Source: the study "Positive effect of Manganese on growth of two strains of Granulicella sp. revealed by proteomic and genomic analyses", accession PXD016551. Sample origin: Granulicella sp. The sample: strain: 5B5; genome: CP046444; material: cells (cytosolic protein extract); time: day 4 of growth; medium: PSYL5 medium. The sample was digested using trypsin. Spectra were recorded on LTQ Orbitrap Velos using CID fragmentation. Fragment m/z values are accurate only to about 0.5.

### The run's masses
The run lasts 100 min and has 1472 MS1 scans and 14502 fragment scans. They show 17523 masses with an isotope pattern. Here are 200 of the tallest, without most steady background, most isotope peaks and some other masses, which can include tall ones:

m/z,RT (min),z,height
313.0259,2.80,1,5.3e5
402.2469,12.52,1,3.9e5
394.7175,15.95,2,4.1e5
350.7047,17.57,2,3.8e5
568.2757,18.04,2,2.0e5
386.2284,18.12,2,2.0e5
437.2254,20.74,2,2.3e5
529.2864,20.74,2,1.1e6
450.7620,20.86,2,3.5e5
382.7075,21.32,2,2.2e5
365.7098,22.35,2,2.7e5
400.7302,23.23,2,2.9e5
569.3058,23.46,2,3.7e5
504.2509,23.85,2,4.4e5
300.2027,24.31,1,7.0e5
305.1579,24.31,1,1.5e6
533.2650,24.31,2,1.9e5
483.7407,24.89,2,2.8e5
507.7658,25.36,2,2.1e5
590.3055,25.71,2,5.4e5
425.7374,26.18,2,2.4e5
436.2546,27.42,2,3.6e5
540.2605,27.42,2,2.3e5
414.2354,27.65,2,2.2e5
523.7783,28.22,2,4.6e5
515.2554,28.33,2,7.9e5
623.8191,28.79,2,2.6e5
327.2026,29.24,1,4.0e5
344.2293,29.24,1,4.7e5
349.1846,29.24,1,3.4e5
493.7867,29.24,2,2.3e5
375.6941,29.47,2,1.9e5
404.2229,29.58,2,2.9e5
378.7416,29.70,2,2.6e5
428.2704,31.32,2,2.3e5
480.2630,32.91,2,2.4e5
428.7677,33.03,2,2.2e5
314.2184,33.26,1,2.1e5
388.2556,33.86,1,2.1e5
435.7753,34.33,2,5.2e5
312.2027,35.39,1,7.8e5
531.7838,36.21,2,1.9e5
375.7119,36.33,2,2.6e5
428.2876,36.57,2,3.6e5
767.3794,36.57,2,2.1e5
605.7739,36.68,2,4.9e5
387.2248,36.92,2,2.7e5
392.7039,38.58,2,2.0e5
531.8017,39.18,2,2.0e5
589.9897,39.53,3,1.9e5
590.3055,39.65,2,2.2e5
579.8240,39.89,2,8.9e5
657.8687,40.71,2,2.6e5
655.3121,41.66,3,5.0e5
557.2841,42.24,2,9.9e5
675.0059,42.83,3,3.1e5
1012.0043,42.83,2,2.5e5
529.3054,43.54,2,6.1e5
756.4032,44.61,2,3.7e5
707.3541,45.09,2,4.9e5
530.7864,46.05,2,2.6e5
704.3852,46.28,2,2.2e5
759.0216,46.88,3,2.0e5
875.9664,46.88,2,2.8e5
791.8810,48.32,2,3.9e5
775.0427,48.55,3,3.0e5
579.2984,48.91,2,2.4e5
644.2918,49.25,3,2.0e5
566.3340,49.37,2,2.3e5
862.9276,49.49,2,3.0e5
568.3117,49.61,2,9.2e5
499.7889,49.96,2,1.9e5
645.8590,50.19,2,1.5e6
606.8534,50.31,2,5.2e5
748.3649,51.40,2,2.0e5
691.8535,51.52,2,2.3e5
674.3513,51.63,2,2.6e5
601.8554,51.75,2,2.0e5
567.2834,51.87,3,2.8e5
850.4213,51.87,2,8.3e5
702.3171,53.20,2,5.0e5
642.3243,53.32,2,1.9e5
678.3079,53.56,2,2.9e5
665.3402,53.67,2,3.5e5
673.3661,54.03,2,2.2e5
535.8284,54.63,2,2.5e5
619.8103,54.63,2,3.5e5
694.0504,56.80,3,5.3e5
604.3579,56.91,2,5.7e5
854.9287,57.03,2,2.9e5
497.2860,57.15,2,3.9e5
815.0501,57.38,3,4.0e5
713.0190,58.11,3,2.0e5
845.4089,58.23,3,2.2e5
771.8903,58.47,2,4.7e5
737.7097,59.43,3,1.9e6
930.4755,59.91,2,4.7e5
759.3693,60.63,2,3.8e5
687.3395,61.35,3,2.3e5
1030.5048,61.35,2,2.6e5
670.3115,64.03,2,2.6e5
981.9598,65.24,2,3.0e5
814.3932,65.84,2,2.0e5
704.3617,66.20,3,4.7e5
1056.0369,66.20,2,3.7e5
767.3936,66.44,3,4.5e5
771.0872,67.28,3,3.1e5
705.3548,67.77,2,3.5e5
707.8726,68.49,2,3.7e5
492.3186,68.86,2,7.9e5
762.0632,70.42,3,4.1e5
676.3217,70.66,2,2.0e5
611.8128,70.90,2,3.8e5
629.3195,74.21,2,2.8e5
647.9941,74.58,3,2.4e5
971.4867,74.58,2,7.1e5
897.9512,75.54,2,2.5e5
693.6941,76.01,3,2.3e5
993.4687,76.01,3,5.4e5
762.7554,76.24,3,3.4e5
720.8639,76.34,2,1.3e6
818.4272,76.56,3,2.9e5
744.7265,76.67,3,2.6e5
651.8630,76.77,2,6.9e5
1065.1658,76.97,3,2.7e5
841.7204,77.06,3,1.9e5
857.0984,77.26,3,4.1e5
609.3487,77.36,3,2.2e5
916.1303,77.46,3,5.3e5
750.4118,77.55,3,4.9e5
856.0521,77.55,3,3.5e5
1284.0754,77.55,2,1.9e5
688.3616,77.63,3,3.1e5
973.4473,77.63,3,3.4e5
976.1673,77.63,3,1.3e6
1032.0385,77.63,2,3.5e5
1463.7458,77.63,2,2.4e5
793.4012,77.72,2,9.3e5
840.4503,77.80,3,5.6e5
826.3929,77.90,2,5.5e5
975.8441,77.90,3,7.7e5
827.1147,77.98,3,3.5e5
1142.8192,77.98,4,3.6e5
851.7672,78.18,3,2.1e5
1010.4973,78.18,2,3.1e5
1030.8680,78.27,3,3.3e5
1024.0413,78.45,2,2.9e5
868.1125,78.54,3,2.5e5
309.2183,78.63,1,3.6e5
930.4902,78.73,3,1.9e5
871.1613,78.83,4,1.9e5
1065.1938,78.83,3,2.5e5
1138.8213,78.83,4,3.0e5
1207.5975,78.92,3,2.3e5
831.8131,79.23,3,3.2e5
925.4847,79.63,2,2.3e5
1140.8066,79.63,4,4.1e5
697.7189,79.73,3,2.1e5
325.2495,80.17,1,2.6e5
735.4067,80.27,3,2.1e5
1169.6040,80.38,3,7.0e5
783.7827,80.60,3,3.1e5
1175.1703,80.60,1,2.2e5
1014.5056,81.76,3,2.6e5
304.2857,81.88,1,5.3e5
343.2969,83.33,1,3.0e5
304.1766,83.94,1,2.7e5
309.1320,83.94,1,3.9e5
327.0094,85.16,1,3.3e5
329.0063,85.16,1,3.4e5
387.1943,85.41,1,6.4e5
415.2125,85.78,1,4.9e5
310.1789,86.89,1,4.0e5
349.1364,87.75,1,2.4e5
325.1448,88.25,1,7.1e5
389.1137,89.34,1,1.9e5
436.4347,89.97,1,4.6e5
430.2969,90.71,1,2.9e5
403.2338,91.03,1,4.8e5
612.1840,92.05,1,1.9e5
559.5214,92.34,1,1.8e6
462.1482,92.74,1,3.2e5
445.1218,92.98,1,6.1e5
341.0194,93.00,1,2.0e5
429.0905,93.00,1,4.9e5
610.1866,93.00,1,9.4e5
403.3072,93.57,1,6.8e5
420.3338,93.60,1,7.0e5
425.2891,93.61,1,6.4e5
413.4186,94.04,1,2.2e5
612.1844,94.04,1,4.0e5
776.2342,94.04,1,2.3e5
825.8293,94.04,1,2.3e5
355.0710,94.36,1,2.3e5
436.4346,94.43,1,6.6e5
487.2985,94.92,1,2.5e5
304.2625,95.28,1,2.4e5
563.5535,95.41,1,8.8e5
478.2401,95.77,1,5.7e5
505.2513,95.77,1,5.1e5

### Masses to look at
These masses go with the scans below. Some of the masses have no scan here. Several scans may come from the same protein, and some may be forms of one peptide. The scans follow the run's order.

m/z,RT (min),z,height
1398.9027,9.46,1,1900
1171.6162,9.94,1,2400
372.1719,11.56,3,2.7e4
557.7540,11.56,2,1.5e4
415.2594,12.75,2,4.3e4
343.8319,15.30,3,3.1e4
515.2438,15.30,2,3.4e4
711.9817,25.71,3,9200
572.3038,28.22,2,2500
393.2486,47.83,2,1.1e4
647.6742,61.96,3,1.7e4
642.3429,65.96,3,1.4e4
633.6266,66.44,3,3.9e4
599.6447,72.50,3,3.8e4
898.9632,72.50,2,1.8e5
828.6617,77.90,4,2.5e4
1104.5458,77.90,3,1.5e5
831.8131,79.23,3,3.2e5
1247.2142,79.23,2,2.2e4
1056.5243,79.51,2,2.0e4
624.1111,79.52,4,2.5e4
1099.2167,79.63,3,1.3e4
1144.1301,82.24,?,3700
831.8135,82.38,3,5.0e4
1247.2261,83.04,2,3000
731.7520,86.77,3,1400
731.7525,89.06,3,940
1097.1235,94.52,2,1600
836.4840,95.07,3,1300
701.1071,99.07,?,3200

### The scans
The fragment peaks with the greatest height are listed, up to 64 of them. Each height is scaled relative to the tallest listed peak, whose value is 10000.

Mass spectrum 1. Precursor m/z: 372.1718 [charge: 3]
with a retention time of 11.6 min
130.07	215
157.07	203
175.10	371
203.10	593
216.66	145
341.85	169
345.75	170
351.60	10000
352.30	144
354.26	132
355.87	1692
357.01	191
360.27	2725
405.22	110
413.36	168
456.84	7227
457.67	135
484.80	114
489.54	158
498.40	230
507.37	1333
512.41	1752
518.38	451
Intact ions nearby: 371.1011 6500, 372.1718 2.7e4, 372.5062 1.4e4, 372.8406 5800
Marked peaks:
- 355.87: y5²⁺
- 456.84: y7²⁺
- 507.37: y8²⁺
- 130.07: y1-NH3
- 498.40: y8-H2O²⁺
- 175.10: a2
Peptide candidates:
#1 TTSDYDREK | firm

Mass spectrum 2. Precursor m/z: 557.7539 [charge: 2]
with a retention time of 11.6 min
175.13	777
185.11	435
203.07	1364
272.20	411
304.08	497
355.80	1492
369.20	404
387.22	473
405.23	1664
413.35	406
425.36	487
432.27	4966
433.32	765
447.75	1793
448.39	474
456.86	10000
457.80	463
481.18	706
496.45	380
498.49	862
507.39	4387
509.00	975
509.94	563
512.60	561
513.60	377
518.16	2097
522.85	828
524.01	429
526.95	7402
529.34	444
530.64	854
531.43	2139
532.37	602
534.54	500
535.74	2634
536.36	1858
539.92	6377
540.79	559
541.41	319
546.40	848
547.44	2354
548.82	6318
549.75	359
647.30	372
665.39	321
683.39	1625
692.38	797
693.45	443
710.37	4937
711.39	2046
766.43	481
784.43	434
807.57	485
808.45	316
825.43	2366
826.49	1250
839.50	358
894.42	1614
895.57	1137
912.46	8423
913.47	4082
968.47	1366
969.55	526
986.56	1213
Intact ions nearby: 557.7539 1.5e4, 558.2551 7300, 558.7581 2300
Same neutral mass as scan 1, at another charge and at about the same time. The peaks in common include that scan's y5²⁺, y7²⁺ and y8²⁺.
Marked peaks:
- 432.27: y3
- 547.44: y4
- 710.37: y5
- 355.80: y5²⁺
- 825.43: y6
- 413.35: y6²⁺
- 912.46: y7
- 456.86: y7²⁺
- 507.39: y8²⁺
- 203.07: b2
- 405.23: b4
- 683.39: b6
- 839.50: b7
- 968.47: b8
- 529.34: y4-H2O
- 692.38: y5-H2O
- 894.42: y7-H2O
- 447.75: y7-H2O²⁺
- 498.49: y8-H2O²⁺
- 185.11: b2-H2O
- 272.20: b3-H2O
- 387.22: b4-H2O
- 665.39: b6-H2O
- 175.13: a2
- 548.82: precursor-H2O²⁺
- 433.32: y3 isotope
- 711.39: y5 isotope
- 826.49: y6 isotope
- 895.57: y7-H2O isotope
- 913.47: y7 isotope
- 969.55: b8 isotope
Peptide candidates:
#1 TTSDYDREK | firm

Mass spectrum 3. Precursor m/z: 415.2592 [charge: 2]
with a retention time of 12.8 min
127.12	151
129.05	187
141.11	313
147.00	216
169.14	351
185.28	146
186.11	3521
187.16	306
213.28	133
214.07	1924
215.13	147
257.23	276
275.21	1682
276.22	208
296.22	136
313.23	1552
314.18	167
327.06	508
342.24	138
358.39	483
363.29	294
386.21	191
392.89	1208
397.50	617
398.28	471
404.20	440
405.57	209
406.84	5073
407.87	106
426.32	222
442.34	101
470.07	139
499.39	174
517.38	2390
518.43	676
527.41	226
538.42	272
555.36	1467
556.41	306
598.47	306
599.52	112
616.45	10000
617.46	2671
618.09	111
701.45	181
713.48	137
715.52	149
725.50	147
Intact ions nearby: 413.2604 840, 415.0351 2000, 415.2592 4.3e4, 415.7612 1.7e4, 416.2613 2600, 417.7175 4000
Marked peaks:
- 147.00: y1
- 275.21: y2
- 404.20: y3
- 517.38: y4
- 616.45: y5
- 358.39: y6²⁺
- 214.07: b2
- 313.23: b3
- 426.32: b4
- 555.36: b5
- 257.23: y2-H2O
- 598.47: y5-H2O
- 538.42: b5-NH3
- 186.11: a2
- 527.41: a5
- 518.43: y4 isotope
- 556.41: b5 isotope
- 599.52: y5-H2O isotope
- 617.46: y5 isotope
Peptide candidates:
#1 NVVIEKK | good

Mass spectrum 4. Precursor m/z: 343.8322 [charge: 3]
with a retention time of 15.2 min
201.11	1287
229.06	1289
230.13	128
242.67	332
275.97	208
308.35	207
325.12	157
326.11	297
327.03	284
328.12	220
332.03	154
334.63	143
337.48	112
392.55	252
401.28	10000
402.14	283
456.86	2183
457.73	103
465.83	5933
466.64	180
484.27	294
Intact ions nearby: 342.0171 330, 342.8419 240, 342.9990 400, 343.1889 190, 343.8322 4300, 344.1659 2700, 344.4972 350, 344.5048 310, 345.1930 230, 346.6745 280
Marked peaks:
- 275.97: y2
- 484.27: y4
- 242.67: y4²⁺
- 308.35: y5²⁺
- 401.28: y7²⁺
- 465.83: y8²⁺
- 229.06: b2
- 456.86: y8-H2O²⁺
- 326.11: b3-H2O
- 201.11: a2
Peptide candidates:
#1 VEDAMHATR | firm

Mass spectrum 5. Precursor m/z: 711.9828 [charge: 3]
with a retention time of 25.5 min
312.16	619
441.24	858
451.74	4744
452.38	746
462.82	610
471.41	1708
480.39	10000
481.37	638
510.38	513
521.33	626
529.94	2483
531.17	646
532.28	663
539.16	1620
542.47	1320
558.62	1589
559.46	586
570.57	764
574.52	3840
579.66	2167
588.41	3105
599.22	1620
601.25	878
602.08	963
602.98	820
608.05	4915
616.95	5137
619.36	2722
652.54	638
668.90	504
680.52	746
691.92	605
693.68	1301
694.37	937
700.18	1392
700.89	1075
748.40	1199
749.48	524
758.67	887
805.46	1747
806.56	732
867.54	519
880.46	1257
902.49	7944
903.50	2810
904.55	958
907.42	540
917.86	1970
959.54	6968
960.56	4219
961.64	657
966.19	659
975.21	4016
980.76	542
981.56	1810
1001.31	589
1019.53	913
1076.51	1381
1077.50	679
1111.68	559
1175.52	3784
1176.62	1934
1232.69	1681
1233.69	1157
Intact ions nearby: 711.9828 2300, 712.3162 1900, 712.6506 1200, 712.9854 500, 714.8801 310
Marked peaks: -
Peptide candidates: unassigned

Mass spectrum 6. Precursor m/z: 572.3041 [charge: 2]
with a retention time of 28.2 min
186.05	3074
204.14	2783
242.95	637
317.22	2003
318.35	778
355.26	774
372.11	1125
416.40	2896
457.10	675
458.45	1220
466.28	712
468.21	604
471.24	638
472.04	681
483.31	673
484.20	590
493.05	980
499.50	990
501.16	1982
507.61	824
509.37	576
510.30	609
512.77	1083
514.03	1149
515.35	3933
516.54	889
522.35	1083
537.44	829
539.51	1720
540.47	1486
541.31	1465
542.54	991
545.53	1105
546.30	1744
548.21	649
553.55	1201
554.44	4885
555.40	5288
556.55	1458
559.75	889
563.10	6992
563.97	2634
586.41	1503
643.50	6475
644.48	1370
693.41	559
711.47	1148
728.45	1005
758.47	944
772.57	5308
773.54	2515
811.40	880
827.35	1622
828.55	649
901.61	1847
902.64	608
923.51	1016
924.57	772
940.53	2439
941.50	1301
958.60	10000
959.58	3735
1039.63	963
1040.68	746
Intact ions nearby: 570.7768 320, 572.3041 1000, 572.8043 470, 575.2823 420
Marked peaks:
- 204.14: y2
- 317.22: y3
- 416.40: y4
- 515.35: y5
- 586.41: y6
- 643.50: y7
- 772.57: y8
- 901.61: y9
- 958.60: y10
- 186.05: b2
- 372.11: b4
- 501.16: b5
- 728.45: b8
- 827.35: b9
- 940.53: b10
- 355.26: b4-NH3
- 483.31: b5-H2O
- 923.51: b10-NH3
- 563.10: precursor-H2O²⁺
- 516.54: y5 isotope
- 644.48: y7 isotope
- 773.54: y8 isotope
- 828.55: b9 isotope
- 902.64: y9 isotope
- 924.57: b10-NH3 isotope
- 959.58: y10 isotope
Peptide candidates:
#1 NAGEEGAVVIGK | firm

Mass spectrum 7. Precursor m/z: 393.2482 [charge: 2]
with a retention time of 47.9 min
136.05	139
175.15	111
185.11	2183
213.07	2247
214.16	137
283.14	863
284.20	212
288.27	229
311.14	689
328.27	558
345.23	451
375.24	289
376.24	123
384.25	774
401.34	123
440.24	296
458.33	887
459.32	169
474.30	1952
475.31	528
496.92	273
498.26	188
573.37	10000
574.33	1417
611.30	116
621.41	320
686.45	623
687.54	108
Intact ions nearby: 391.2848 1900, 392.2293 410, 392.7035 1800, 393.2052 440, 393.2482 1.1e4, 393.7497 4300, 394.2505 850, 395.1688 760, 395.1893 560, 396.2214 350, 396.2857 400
Marked peaks:
- 175.15: y1
- 288.27: y2
- 401.34: y3
- 458.33: y4
- 573.37: y5
- 213.07: b2
- 328.27: b3
- 440.24: y4-H2O
- 185.11: a2
- 459.32: y4 isotope
- 574.33: y5 isotope
Peptide candidates:
#1 IVDGLLR | speculative
#2 VLDVAIR | speculative
#3 VLN(+0.98)GLLR | speculative
More than one sequence is compatible with the scan.

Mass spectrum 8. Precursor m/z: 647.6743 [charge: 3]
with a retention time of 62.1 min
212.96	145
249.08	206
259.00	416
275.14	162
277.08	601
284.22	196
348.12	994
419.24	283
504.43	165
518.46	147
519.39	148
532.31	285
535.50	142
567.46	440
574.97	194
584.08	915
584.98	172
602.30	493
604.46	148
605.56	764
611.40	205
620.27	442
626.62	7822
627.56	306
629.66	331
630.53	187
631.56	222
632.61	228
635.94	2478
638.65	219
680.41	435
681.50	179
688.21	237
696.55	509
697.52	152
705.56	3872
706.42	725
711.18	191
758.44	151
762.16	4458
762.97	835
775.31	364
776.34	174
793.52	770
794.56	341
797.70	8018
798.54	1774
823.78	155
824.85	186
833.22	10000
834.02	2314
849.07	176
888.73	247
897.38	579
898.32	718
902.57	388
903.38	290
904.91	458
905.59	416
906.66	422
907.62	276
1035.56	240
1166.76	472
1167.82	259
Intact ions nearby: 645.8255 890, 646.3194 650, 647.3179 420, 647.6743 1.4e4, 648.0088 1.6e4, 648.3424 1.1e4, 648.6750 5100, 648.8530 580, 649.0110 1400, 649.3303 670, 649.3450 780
Marked peaks:
- 567.46: y4
- 680.41: y5
- 793.52: y6
- 906.66: y7
- 1166.76: y9
- 584.08: y9²⁺
- 705.56: y11²⁺
- 762.16: y12²⁺
- 797.70: y13²⁺
- 833.22: y14²⁺
- 277.08: b2
- 348.12: b3
- 419.24: b4
- 532.31: b5
- 775.31: b7
- 1035.56: b9
- 631.56: b11²⁺
- 249.08: a2
- 681.50: y5 isotope
- 776.34: b7 isotope
- 794.56: y6 isotope
- 907.62: y7 isotope
- 1167.82: y9 isotope
Peptide candidates:
#1 M(+15.99)EAALENPYILIYEKK | firm

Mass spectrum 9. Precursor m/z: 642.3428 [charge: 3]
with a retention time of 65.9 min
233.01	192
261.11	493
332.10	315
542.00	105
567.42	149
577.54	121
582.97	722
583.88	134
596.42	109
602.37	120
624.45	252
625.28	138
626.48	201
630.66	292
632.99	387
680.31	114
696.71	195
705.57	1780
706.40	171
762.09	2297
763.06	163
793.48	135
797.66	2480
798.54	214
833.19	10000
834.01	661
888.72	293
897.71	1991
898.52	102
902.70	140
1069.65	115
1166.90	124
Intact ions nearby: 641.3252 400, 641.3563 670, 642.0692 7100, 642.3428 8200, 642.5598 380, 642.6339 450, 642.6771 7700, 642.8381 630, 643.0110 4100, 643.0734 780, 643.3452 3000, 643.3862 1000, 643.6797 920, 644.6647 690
Compared with scan 8, the neutral mass is about 15.99 Da lighter. Recurring here: scan 8's y6, y11²⁺, y12²⁺, y13²⁺ and y14²⁺. Moved by the same mass: scan 8's b2 to 261.11, b3 to 332.10.
Marked peaks:
- 793.48: y6
- 1069.65: y8
- 705.57: y11²⁺
- 762.09: y12²⁺
- 797.66: y13²⁺
- 833.19: y14²⁺
- 897.71: y15²⁺
- 261.11: b2
- 332.10: b3
Peptide candidates:
#1 MEAALENPYILIYEKK | firm

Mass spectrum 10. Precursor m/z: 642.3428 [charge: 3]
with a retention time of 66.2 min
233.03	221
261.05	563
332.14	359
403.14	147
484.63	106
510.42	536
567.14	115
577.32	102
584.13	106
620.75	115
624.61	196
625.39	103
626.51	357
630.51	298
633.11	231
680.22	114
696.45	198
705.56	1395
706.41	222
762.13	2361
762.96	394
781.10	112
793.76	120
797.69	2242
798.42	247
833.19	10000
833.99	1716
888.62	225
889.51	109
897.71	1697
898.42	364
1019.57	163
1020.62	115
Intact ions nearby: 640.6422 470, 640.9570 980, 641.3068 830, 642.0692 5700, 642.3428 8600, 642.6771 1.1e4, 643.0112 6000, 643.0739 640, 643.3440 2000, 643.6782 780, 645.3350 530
The same precursor as scan 9 and at about the same time. Recurring here: that scan's b2, b3, y11²⁺, y12²⁺, y13²⁺, y14²⁺ and y15²⁺.
Marked peaks:
- 705.56: y11²⁺
- 762.13: y12²⁺
- 797.69: y13²⁺
- 833.19: y14²⁺
- 897.71: y15²⁺
- 261.05: b2
- 332.14: b3
- 510.42: b9²⁺
- 233.03: a2
Peptide candidates:
#1 MEAALENPYILIYEKK | firm

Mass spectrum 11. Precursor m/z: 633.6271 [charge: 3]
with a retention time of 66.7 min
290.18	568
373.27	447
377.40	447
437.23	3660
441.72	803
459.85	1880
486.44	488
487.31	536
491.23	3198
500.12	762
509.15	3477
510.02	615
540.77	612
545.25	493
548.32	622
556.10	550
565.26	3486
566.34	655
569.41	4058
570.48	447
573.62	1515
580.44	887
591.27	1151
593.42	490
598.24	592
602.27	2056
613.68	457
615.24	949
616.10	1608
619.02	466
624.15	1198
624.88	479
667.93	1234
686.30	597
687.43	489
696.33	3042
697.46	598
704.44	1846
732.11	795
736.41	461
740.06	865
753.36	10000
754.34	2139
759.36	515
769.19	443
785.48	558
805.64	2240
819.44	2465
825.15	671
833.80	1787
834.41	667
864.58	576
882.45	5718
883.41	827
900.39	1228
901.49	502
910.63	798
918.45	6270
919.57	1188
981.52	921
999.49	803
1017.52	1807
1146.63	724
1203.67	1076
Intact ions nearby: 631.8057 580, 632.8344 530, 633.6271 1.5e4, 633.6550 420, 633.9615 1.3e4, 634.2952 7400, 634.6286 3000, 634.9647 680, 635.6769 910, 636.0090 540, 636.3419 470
Marked peaks:
- 290.18: y2
- 437.23: y3
- 565.26: y4
- 696.33: y5
- 753.36: y6
- 882.45: y7
- 441.72: y7²⁺
- 981.52: y8
- 491.23: y8²⁺
- 540.77: y9²⁺
- 598.24: y10²⁺
- 833.80: y14²⁺
- 591.27: b5
- 704.44: b6
- 819.44: b7
- 918.45: b8
- 459.85: b8²⁺
- 1017.52: b9
- 509.15: b9²⁺
- 1146.63: b10
- 573.62: b10²⁺
- 1203.67: b11
- 602.27: b11²⁺
- 667.93: b12²⁺
- 805.64: b14²⁺
- 548.32: y4-NH3
- 736.41: y6-NH3
- 686.30: b6-H2O
- 900.39: b8-H2O
- 999.49: b9-H2O
- 593.42: b11-H2O²⁺
- 566.34: y4 isotope
- 697.46: y5 isotope
- 754.34: y6 isotope
- 883.41: y7 isotope
- 901.49: b8-H2O isotope
- 919.57: b8 isotope
Peptide candidates:
#1 TMETQLDVVEGMQFDR | firm

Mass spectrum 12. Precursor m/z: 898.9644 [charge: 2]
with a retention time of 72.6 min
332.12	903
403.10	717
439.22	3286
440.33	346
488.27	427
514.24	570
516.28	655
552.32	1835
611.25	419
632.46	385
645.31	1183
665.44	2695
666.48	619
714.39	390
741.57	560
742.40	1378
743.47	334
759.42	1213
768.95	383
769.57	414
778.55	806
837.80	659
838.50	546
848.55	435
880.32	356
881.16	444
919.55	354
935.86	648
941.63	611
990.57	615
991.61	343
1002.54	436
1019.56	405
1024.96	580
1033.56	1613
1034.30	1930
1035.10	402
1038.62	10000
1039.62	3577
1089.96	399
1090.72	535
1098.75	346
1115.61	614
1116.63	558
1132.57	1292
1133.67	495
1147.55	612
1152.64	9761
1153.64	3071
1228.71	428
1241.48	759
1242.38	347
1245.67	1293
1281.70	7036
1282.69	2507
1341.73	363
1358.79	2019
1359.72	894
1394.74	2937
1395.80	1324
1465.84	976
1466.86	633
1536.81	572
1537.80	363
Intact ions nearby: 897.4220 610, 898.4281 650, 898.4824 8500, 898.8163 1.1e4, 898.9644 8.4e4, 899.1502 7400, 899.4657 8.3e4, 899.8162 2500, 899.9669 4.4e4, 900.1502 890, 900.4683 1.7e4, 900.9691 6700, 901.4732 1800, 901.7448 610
Against scan 9, the neutral mass is about 128.09 Da lighter. Shared peaks include scan 9's b3. Shifted by that mass, divided by the ion's charge: scan 9's y6 to 665.44 (y5 here), y8 to 941.63 (y7 here), y14²⁺ to 768.95 (y13²⁺ here).
Marked peaks:
- 439.22: y3
- 552.32: y4
- 665.44: y5
- 778.55: y6
- 941.63: y7
- 1038.62: y8
- 1152.64: y9
- 1281.70: y10
- 1394.74: y11
- 1465.84: y12
- 1536.81: y13
- 768.95: y13²⁺
- 332.12: b3
- 403.10: b4
- 516.28: b5
- 645.31: b6
- 759.42: b7
- 1019.56: b9
- 1132.57: b10
- 1245.67: b11
- 1358.79: b12
- 742.40: b7-NH3
- 838.50: b8-H2O
- 1002.54: b9-NH3
- 1115.61: b10-NH3
- 1228.71: b11-NH3
- 1341.73: b12-NH3
- 488.27: a5
- 440.33: y3 isotope
- 666.48: y5 isotope
- 743.47: b7-NH3 isotope
- 1039.62: y8 isotope
- 1133.67: b10 isotope
- 1153.64: y9 isotope
- 1282.69: y10 isotope
- 1359.72: b12 isotope
- 1395.80: y11 isotope
- 1466.86: y12 isotope
- 1537.80: y13 isotope
Peptide candidates:
#1 MEAALENPYILIYEK | firm

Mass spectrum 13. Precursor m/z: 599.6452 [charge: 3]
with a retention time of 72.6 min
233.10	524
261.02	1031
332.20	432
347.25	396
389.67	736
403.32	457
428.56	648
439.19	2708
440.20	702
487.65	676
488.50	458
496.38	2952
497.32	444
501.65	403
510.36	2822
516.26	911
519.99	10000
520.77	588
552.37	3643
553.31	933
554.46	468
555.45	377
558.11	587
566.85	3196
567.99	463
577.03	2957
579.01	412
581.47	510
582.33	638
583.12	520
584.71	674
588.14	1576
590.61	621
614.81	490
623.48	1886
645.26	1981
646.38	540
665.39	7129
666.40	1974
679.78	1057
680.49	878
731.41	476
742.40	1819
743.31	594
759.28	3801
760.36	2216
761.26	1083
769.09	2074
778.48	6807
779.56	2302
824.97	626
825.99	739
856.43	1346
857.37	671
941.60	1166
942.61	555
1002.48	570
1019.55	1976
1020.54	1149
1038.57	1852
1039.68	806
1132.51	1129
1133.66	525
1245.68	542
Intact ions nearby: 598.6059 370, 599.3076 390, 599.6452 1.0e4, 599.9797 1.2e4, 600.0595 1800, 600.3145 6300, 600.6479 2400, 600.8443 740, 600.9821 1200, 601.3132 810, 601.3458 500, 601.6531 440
Same neutral mass as scan 12, in a different charge state and at about the same time. Shared peaks include that scan's b11, y3, y4, y5, y6, y7, y8 and y13²⁺.
Marked peaks:
- 439.19: y3
- 552.37: y4
- 665.39: y5
- 778.48: y6
- 941.60: y7
- 1038.57: y8
- 519.99: y8²⁺
- 577.03: y9²⁺
- 769.09: y13²⁺
- 261.02: b2
- 332.20: b3
- 403.32: b4
- 516.26: b5
- 645.26: b6
- 759.28: b7
- 856.43: b8
- 1019.55: b9
- 510.36: b9²⁺
- 1132.51: b10
- 566.85: b10²⁺
- 1245.68: b11
- 623.48: b11²⁺
- 679.78: b12²⁺
- 825.99: b14²⁺
- 233.10: a2
- 440.20: y3 isotope
- 553.31: y4 isotope
- 646.38: b6 isotope
- 666.40: y5 isotope
- 760.36: b7 isotope
- 779.56: y6 isotope
- 857.37: b8 isotope
- 942.61: y7 isotope
- 1020.54: b9 isotope
- 1039.68: y8 isotope
- 1133.66: b10 isotope
Peptide candidates:
#1 MEAALENPYILIYEK | firm

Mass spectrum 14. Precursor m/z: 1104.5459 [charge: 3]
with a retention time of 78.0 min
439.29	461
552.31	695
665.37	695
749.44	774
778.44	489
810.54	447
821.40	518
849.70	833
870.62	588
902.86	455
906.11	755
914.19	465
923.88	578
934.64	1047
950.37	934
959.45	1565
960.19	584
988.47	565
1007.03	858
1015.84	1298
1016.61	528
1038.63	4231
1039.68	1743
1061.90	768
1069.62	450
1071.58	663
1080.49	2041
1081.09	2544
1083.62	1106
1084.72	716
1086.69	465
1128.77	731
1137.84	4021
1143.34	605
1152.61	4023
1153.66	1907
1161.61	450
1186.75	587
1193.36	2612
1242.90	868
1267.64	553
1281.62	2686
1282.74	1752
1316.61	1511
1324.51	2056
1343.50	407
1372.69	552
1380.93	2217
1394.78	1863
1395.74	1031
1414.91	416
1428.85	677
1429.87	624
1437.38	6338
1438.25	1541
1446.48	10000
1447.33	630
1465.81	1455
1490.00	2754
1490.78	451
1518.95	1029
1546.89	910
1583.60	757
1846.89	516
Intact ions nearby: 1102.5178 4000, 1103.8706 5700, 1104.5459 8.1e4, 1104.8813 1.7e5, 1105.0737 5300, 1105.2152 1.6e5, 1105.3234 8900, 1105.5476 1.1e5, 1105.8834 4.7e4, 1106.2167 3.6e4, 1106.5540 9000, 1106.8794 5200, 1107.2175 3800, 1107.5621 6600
Against scan 12, this peptide measures about 1514.70 Da heavier. The peaks in common include scan 12's y4, y5, y6, y8, y9, y10, y11 and y12. Shifted by that mass: scan 12's b3 to 1846.89 (b16 here).
Marked peaks:
- 439.29: y3
- 552.31: y4
- 665.37: y5
- 778.44: y6
- 1038.63: y8
- 1152.61: y9
- 1281.62: y10
- 1394.78: y11
- 1465.81: y12
- 1193.36: y20²⁺
- 1242.90: y21²⁺
- 1316.61: y22²⁺
- 1446.48: y24²⁺
- 1490.00: y25²⁺
- 1343.50: b12
- 1846.89: b16
- 923.88: b16²⁺
- 959.45: b17²⁺
- 1015.84: b18²⁺
- 1080.49: b19²⁺
- 1137.84: b20²⁺
- 1267.64: b22²⁺
- 1324.51: b23²⁺
- 1380.93: b24²⁺
- 1437.38: b25²⁺
- 1518.95: b26²⁺
- 950.37: b17-H2O²⁺
- 1007.03: b18-H2O²⁺
- 1071.58: b19-H2O²⁺
- 1039.68: y8 isotope
- 1153.66: y9 isotope
- 1282.74: y10 isotope
- 1395.74: y11 isotope
Peptide candidates:
#1 GYLSPYFVTDAERM(+15.99)EAALENPYILIYEK | firm

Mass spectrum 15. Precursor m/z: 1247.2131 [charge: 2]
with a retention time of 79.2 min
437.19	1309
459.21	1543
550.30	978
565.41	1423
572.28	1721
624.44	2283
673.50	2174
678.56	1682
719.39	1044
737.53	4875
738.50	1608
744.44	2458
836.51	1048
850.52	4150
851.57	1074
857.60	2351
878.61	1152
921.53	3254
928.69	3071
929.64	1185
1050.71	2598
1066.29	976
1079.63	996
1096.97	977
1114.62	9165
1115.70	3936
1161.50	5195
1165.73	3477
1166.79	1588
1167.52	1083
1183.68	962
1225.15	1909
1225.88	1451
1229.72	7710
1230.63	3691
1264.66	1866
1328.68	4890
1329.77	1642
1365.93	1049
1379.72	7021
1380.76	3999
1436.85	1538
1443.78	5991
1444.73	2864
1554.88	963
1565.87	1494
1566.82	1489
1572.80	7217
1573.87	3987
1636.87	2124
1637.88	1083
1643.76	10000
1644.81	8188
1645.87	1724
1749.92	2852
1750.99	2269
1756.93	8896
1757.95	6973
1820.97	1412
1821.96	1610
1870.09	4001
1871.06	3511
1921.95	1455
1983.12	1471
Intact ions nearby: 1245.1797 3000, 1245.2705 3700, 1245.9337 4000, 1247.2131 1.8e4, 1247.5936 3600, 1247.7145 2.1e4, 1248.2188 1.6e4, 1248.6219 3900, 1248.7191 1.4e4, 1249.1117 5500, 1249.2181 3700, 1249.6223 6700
Marked peaks:
- 459.21: y4
- 572.28: y5
- 673.50: y6
- 744.44: y7
- 857.60: y8
- 928.69: y9
- 1114.62: y11
- 1229.72: y12
- 1328.68: y13
- 1443.78: y14
- 1572.80: y15
- 1643.76: y16
- 1756.93: y17
- 1870.09: y18
- 1983.12: y19
- 1161.50: y22²⁺
- 624.44: b6
- 737.53: b7
- 850.52: b8
- 921.53: b9
- 1050.71: b10
- 1165.73: b11
- 1264.66: b12
- 1379.72: b13
- 1436.85: b14
- 1565.87: b15
- 1636.87: b16
- 1749.92: b17
- 1820.97: b18
- 1921.95: b19
- 1554.88: y15-H2O
- 719.39: b7-H2O
- 738.50: b7 isotope
- 851.57: b8 isotope
- 929.64: y9 isotope
- 1115.70: y11 isotope
- 1166.79: b11 isotope
- 1230.63: y12 isotope
- 1329.77: y13 isotope
- 1380.76: b13 isotope
- 1444.73: y14 isotope
- 1566.82: b15 isotope
- 1573.87: y15 isotope
- 1637.88: b16 isotope
- 1644.81: y16 isotope
- 1750.99: b17 isotope
- 1757.95: y17 isotope
- 1821.96: b18 isotope
- 1871.06: y18 isotope
Peptide candidates:
#1 TAKPLIIIAEDVDGEALATLVVNK | firm

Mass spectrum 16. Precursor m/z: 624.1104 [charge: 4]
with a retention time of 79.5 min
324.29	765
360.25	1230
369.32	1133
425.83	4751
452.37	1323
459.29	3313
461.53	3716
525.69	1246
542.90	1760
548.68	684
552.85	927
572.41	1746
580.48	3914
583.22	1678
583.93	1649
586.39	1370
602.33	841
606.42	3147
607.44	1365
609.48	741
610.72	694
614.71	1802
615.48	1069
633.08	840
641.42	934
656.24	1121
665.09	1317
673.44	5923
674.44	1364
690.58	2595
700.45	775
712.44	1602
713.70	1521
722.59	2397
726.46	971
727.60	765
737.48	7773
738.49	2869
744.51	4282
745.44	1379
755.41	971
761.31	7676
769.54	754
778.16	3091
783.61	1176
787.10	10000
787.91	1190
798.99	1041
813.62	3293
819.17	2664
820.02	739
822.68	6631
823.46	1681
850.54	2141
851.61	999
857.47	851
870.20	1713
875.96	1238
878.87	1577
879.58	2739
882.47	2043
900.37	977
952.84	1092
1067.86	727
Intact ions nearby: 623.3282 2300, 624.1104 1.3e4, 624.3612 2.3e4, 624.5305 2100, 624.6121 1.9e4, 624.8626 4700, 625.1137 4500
Same neutral mass as scan 15, at another charge and at about the same time. Recurring here: scan 15's b7, b8, y4, y5, y6, y7 and y8.
Marked peaks:
- 360.25: y3
- 459.29: y4
- 572.41: y5
- 673.44: y6
- 744.51: y7
- 857.47: y8
- 665.09: y13²⁺
- 722.59: y14²⁺
- 787.10: y15²⁺
- 822.68: y16²⁺
- 737.48: b7
- 369.32: b7²⁺
- 850.54: b8
- 425.83: b8²⁺
- 461.53: b9²⁺
- 633.08: b12²⁺
- 690.58: b13²⁺
- 783.61: b15²⁺
- 819.17: b16²⁺
- 875.96: b17²⁺
- 1067.86: b21²⁺
- 726.46: y7-H2O
- 606.42: b6-H2O or y12-H2O²⁺
- 674.44: y6 isotope
- 738.49: b7 isotope
- 745.44: y7 isotope
- 851.61: b8 isotope
Peptide candidates:
#1 TAKPLIIIAEDVDGEALATLVVNK | firm

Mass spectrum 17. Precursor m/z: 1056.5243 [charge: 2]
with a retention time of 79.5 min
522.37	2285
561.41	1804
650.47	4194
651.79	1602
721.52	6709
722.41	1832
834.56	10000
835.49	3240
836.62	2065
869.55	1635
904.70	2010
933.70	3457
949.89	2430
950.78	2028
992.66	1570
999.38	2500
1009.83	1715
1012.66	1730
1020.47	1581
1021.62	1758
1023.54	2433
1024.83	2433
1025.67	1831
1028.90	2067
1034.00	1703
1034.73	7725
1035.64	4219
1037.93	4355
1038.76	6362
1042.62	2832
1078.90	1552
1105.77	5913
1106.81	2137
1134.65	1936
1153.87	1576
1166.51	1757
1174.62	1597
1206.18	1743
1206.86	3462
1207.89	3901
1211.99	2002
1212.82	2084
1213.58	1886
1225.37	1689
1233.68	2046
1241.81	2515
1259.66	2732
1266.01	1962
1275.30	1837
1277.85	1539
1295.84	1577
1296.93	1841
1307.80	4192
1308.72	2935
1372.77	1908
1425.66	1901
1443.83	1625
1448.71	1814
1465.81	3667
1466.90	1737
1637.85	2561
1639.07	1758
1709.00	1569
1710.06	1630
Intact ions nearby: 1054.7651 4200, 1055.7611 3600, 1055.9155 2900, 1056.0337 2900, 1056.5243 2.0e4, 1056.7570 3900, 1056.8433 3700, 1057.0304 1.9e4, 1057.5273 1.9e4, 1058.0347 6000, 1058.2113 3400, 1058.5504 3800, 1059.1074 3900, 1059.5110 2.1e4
Marked peaks:
- 522.37: y4
- 650.47: y5
- 721.52: y6
- 834.56: y7
- 933.70: y8
- 1034.73: y9
- 1105.77: y10
- 1206.86: y11
- 1307.80: y12
- 1465.81: y14
- 1637.85: y16
- 1709.00: y17
- 904.70: y18²⁺
- 1259.66: b14-H2O
- 1372.77: b15-H2O
- 1443.83: b16-H2O
- 722.41: y6 isotope
- 835.49: y7 isotope
- 1035.64: y9 isotope
- 1106.81: y10 isotope
- 1308.72: y12 isotope
- 1466.90: y14 isotope
- 1710.06: y17 isotope
Peptide candidates:
#1 TSDVAGDGTTTATVLAQAIYR with an M+1 precursor | good

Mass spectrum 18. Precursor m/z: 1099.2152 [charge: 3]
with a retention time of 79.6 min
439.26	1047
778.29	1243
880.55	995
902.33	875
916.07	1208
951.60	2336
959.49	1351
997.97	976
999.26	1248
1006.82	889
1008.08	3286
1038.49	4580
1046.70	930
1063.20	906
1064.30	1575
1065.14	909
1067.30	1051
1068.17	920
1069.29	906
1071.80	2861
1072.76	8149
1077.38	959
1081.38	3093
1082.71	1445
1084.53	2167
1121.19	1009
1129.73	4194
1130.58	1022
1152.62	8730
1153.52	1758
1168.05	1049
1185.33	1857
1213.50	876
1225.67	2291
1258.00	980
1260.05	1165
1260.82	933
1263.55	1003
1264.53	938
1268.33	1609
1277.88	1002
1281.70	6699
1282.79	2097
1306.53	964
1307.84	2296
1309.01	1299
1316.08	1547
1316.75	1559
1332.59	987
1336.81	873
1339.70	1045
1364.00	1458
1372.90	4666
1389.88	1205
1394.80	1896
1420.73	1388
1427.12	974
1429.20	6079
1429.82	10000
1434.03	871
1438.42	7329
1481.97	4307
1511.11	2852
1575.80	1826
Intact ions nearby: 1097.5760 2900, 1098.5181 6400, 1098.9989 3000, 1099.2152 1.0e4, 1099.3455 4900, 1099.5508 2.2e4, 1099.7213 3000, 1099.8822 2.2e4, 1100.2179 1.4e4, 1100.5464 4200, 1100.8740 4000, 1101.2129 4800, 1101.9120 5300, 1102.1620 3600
Against scan 14, this peptide measures about 15.99 Da lighter. Recurring here: scan 14's y3, y6, y8, y9, y10 and y11. Shifted by that mass, divided by the ion's charge: scan 14's b16²⁺ to 916.07, b17²⁺ to 951.60, b18²⁺ to 1008.08, b19²⁺ to 1072.76, b20²⁺ to 1129.73.
Marked peaks:
- 439.26: y3
- 778.29: y6
- 1038.49: y8
- 1152.62: y9
- 1281.70: y10
- 1394.80: y11
- 1077.38: y18²⁺
- 1185.33: y20²⁺
- 1389.88: y23²⁺
- 1438.42: y24²⁺
- 959.49: y24³⁺
- 1481.97: y25²⁺
- 880.55: b15²⁺
- 916.07: b16²⁺
- 951.60: b17²⁺
- 1008.08: b18²⁺
- 1072.76: b19²⁺
- 1129.73: b20²⁺
- 1260.05: b22²⁺
- 1316.08: b23²⁺
- 1372.90: b24²⁺
- 1429.20: b25²⁺
- 1511.11: b26²⁺
- 1153.52: y9 isotope
- 1282.79: y10 isotope
Peptide candidates:
#1 GYLSPYFVTDAERMEAALENPYILIYEK | firm

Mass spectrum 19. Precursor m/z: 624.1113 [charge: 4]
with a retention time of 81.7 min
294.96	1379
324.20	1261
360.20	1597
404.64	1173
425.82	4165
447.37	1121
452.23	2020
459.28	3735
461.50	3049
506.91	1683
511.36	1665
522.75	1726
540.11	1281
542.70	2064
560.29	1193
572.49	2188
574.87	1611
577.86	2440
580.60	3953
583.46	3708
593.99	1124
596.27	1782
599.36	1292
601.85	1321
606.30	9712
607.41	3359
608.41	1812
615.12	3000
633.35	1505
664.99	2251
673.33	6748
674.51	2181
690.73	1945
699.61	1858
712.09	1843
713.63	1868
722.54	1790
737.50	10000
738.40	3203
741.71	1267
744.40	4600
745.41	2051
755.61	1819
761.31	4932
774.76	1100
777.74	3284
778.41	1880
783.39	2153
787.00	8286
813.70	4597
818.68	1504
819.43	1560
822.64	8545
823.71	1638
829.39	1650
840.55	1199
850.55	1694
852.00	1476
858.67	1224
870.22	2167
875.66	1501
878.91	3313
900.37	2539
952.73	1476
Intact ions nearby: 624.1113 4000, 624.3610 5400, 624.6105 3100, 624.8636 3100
Same precursor as scan 16, but 2 min later. The peaks in common include that scan's y4, y5, y6, y7, y13²⁺, y14²⁺, y15²⁺ and y16²⁺.
Marked peaks:
- 360.20: y3
- 459.28: y4
- 572.49: y5
- 673.33: y6
- 744.40: y7
- 615.12: y12²⁺
- 664.99: y13²⁺
- 722.54: y14²⁺
- 787.00: y15²⁺
- 822.64: y16²⁺
- 878.91: y17²⁺
- 511.36: b5
- 737.50: b7
- 850.55: b8
- 425.82: b8²⁺
- 461.50: b9²⁺
- 583.46: b11²⁺
- 783.39: b15²⁺
- 875.66: b17²⁺
- 840.55: y8-NH3
- 674.51: y6 isotope
- 738.40: b7 isotope
- 745.41: y7 isotope
Peptide candidates:
#1 TAKPLIIIAEDVDGEALATLVVNK | firm

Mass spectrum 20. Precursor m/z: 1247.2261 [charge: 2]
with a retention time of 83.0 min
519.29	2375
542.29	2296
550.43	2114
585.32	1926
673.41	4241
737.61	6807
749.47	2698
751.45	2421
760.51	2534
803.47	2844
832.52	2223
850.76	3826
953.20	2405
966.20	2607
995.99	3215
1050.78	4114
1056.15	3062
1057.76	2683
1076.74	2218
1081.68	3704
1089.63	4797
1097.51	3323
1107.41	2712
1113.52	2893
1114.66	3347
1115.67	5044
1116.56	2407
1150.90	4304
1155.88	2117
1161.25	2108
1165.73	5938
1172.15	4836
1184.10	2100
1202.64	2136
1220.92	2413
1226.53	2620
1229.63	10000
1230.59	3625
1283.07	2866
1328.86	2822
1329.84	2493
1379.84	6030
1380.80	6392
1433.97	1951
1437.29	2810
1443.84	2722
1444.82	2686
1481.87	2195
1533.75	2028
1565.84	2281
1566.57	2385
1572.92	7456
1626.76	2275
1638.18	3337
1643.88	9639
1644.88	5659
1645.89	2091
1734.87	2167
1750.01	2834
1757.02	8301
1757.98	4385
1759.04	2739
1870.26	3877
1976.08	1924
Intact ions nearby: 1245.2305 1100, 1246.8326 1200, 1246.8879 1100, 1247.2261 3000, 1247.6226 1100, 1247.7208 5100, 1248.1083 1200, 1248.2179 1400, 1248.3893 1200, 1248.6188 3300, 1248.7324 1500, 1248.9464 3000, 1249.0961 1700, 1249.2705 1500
The same neutral mass as scan 19, at another charge. Shared peaks include scan 19's b7, b8 and y6.
Marked peaks:
- 673.41: y6
- 1057.76: y10
- 1114.66: y11
- 1229.63: y12
- 1328.86: y13
- 1443.84: y14
- 1572.92: y15
- 1643.88: y16
- 1757.02: y17
- 1870.26: y18
- 1097.51: y21²⁺
- 1161.25: y22²⁺
- 737.61: b7
- 850.76: b8
- 1050.78: b10
- 1165.73: b11
- 1379.84: b13
- 1565.84: b15
- 1750.01: b17
- 832.52: b8-H2O
- 1230.59: y12 isotope
- 1329.84: y13 isotope
- 1380.80: b13 isotope
- 1444.82: y14 isotope
- 1644.88: y16 isotope
- 1757.98: y17 isotope
Peptide candidates:
#1 TAKPLIIIAEDVDGEALATLVVNK | good

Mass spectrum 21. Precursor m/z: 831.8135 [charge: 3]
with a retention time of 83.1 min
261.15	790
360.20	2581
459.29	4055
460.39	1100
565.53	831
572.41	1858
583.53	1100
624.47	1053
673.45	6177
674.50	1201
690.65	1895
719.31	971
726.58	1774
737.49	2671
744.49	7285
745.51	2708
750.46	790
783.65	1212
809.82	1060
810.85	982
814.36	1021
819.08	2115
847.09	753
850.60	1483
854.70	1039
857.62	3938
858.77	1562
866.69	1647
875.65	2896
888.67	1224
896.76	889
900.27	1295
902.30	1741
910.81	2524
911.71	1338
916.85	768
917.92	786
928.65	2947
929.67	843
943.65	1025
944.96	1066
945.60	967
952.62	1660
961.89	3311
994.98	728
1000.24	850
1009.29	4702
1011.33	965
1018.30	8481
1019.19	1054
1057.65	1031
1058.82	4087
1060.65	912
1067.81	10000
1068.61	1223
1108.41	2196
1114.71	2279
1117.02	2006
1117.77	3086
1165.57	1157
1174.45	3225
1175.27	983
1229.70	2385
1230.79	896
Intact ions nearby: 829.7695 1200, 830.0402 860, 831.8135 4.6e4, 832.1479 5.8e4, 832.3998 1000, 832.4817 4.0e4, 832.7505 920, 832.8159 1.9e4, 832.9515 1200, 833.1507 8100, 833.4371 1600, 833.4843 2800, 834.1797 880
Same neutral mass as scan 19, in a different charge state. Shared peaks include that scan's b11²⁺, b15²⁺, b17²⁺, y3, y4, y5, y6 and y7.
Marked peaks:
- 261.15: y2
- 360.20: y3
- 459.29: y4
- 572.41: y5
- 673.45: y6
- 744.49: y7
- 857.62: y8
- 928.65: y9
- 1057.65: y10
- 1114.71: y11
- 1229.70: y12
- 624.47: b6
- 737.49: b7
- 850.60: b8
- 583.53: b11²⁺
- 690.65: b13²⁺
- 783.65: b15²⁺
- 819.08: b16²⁺
- 875.65: b17²⁺
- 961.89: b19²⁺
- 1018.30: b20²⁺
- 1067.81: b21²⁺
- 1117.02: b22²⁺
- 1174.45: b23²⁺
- 866.69: b17-H2O²⁺
- 952.62: b19-H2O²⁺
- 1009.29: b20-H2O²⁺
- 1058.82: b21-H2O²⁺
- 460.39: y4 isotope
- 674.50: y6 isotope
- 745.51: y7 isotope
- 858.77: y8 isotope
- 929.67: y9 isotope
- 1230.79: y12 isotope
Peptide candidates:
#1 TAKPLIIIAEDVDGEALATLVVNK | firm

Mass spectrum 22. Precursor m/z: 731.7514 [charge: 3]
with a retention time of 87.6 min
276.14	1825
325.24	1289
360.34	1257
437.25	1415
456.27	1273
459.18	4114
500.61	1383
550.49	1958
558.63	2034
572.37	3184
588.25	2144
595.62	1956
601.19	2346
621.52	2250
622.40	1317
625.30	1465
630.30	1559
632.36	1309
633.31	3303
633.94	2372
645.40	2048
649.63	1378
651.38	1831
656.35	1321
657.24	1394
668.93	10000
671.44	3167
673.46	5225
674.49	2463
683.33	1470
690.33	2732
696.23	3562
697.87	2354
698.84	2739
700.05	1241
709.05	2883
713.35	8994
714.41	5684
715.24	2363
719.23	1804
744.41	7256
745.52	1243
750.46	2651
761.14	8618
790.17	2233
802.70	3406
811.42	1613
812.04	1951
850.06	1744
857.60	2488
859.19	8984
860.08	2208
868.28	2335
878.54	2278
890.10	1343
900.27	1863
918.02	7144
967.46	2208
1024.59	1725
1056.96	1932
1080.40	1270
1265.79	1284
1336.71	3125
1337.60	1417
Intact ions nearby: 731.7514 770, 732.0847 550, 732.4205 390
Relative to scan 15, the neutral mass is about 300.18 Da lighter. The peaks in common include that scan's y4, y5, y6, y7 and y8. Shifted by that mass: scan 15's b7 to 437.25 (b4 here), b8 to 550.49 (b5 here), b9 to 621.52 (b6 here), b10 to 750.46 (b7 here), b15 to 1265.79 (b12 here).
Marked peaks:
- 360.34: y3
- 459.18: y4
- 572.37: y5
- 673.46: y6
- 744.41: y7
- 857.60: y8
- 437.25: b4
- 550.49: b5
- 621.52: b6
- 750.46: b7
- 1265.79: b12
- 633.31: b12²⁺
- 1336.71: b13
- 668.93: b13²⁺
- 761.14: b15²⁺
- 811.42: b16²⁺
- 868.28: b17²⁺
- 802.70: b16-H2O²⁺
- 859.19: b17-H2O²⁺
- 674.49: y6 isotope
- 745.52: y7 isotope
- 1337.60: b13 isotope
Peptide candidates:
#1 PLIIIAEDVDGEALATLVVNK | firm

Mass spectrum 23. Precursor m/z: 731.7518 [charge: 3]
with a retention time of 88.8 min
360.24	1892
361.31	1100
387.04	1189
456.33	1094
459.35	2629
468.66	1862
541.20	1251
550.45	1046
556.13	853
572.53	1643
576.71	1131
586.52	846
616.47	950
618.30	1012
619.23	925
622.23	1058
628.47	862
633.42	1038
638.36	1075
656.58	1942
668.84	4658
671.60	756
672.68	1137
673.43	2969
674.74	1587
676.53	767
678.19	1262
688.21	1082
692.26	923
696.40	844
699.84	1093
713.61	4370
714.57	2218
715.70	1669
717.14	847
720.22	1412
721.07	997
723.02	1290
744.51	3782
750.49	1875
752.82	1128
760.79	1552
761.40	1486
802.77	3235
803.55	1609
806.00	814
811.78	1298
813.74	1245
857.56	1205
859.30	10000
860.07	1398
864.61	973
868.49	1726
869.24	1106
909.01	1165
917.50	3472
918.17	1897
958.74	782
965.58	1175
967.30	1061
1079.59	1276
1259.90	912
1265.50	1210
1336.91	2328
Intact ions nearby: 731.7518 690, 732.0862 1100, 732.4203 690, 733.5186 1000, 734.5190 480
The same precursor as scan 22. Recurring here: scan 22's b13²⁺, b16²⁺, y3, y4, y5, y6, y7 and y8.
Marked peaks:
- 360.24: y3
- 459.35: y4
- 572.53: y5
- 673.43: y6
- 744.51: y7
- 857.56: y8
- 550.45: b5
- 750.49: b7
- 1079.59: b10
- 633.42: b12²⁺
- 668.84: b13²⁺
- 811.78: b16²⁺
- 917.50: b18²⁺
- 967.30: b19²⁺
- 713.61: y14-H2O²⁺
- 802.77: b16-H2O²⁺
- 859.30: b17-H2O²⁺
Peptide candidates:
#1 PLIIIAEDVDGEALATLVVNK | firm

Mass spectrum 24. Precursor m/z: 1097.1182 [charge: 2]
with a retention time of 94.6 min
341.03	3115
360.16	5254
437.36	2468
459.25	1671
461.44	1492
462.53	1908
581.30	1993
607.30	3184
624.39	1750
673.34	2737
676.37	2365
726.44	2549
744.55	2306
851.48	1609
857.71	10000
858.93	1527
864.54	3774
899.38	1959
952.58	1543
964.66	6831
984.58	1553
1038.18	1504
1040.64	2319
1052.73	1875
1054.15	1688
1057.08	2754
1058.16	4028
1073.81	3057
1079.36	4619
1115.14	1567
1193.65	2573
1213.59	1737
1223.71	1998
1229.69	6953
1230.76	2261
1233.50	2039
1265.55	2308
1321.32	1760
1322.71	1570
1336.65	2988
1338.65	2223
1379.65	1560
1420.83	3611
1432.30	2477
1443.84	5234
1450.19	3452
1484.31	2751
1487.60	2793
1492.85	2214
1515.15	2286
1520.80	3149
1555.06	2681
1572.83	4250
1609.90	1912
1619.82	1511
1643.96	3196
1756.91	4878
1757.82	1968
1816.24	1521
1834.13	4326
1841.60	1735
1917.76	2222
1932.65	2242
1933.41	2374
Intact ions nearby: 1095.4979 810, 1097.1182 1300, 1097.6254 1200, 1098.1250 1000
The same neutral mass as scan 22, in a different charge state, but 7 min later. The peaks in common include scan 22's b4, b12, b13, y3, y4, y6, y7 and y8.
Marked peaks:
- 360.16: y3
- 459.25: y4
- 673.34: y6
- 744.55: y7
- 857.71: y8
- 1229.69: y12
- 1443.84: y14
- 1572.83: y15
- 1643.96: y16
- 1756.91: y17
- 437.36: b4
- 964.66: b9
- 1265.55: b12
- 1336.65: b13
- 1520.80: b15
- 1834.13: b18
- 726.44: y7-H2O
- 1040.64: y10-NH3
- 1492.85: a15
- 1230.76: y12 isotope
- 1757.82: y17 isotope
Peptide candidates:
#1 PLIIIAEDVDGEALATLVVNK | good

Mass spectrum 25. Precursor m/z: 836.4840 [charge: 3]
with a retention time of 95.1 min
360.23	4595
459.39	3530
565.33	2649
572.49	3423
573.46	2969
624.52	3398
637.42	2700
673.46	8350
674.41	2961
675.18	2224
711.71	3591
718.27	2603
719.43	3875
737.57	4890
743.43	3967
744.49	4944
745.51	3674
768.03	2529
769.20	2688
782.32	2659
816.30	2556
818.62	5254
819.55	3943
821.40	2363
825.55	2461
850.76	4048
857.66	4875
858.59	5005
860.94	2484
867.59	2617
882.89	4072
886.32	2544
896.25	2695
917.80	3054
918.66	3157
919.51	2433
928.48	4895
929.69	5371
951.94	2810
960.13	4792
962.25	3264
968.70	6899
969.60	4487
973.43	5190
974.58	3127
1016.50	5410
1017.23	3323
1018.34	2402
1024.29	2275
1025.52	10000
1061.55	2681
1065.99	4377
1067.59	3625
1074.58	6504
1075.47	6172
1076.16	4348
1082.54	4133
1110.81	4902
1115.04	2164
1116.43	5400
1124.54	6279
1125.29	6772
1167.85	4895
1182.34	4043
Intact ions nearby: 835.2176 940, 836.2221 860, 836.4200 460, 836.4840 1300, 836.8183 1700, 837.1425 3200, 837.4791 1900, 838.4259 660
Marked peaks:
- 360.23: y3
- 459.39: y4
- 572.49: y5
- 673.46: y6
- 744.49: y7
- 857.66: y8
- 928.48: y9
- 886.32: y17²⁺
- 624.52: b6
- 737.57: b7
- 968.70: b19²⁺
- 1074.58: b21²⁺
- 674.41: y6 isotope
Peptide candidates:
#1 TAKPLIIIAEDVD(+14.02)GEALATLVVNK | speculative
#2 TAKPLIIIAED(+14.02)VDGEALATLVVNK | speculative
#3 TAKPLIIIAE(+14.02)DVDGEALATLVVNK | speculative
#4 TAKPLIIIAEDVDGE(+14.02)ALATLVVNK | speculative
Same sequence; the site is what is uncertain.

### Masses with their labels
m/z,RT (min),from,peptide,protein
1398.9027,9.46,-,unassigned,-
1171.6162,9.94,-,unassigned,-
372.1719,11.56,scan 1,TTSDYDREK,groEL
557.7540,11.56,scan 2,TTSDYDREK,groEL
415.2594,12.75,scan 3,NVVIEKK,groEL
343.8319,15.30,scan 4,VEDAMHATR,groEL
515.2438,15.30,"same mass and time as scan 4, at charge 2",VEDAMHATR,groEL
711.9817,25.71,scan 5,unassigned,-
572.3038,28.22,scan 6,NAGEEGAVVIGK,groEL
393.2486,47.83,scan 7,IVDGLLR (only a guess),-
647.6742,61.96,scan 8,M(+15.99)EAALENPYILIYEKK,groEL
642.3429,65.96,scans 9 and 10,MEAALENPYILIYEKK,groEL
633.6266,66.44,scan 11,TMETQLDVVEGMQFDR,groEL
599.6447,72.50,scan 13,MEAALENPYILIYEK,groEL
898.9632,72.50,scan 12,MEAALENPYILIYEK,groEL
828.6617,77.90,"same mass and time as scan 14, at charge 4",GYLSPYFVTDAERM(+15.99)EAALENPYILIYEK,groEL
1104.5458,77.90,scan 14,GYLSPYFVTDAERM(+15.99)EAALENPYILIYEK,groEL
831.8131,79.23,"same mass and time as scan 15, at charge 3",TAKPLIIIAEDVDGEALATLVVNK,a variant or close relative of groEL
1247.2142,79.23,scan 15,TAKPLIIIAEDVDGEALATLVVNK,a variant or close relative of groEL
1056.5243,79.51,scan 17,TSDVAGDGTTTATVLAQAIYR with an M+1 precursor,groEL
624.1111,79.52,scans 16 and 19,TAKPLIIIAEDVDGEALATLVVNK,a variant or close relative of groEL
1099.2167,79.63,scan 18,GYLSPYFVTDAERMEAALENPYILIYEK,groEL
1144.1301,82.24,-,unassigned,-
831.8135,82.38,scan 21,TAKPLIIIAEDVDGEALATLVVNK,a variant or close relative of groEL
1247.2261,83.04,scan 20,TAKPLIIIAEDVDGEALATLVVNK,a variant or close relative of groEL
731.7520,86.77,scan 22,PLIIIAEDVDGEALATLVVNK,a variant or close relative of groEL
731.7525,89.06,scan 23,PLIIIAEDVDGEALATLVVNK,a variant or close relative of groEL
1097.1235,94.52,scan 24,PLIIIAEDVDGEALATLVVNK,a variant or close relative of groEL
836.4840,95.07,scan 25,TAKPLIIIAEDVD(+14.02)GEALATLVVNK (site uncertain),a variant or close relative of groEL
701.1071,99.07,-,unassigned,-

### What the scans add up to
- Scans 1, 2, 3, 4, 6, 8, 9, 10, 11, 12, 13, 14, 15, 16, 17, 18, 19, 20, 21, 22, 23, 24 and 25: 11 peptides of Chaperonin GroEL (groEL, A0A7W8E5M3, Granulicella aggregans) or of its close relatives.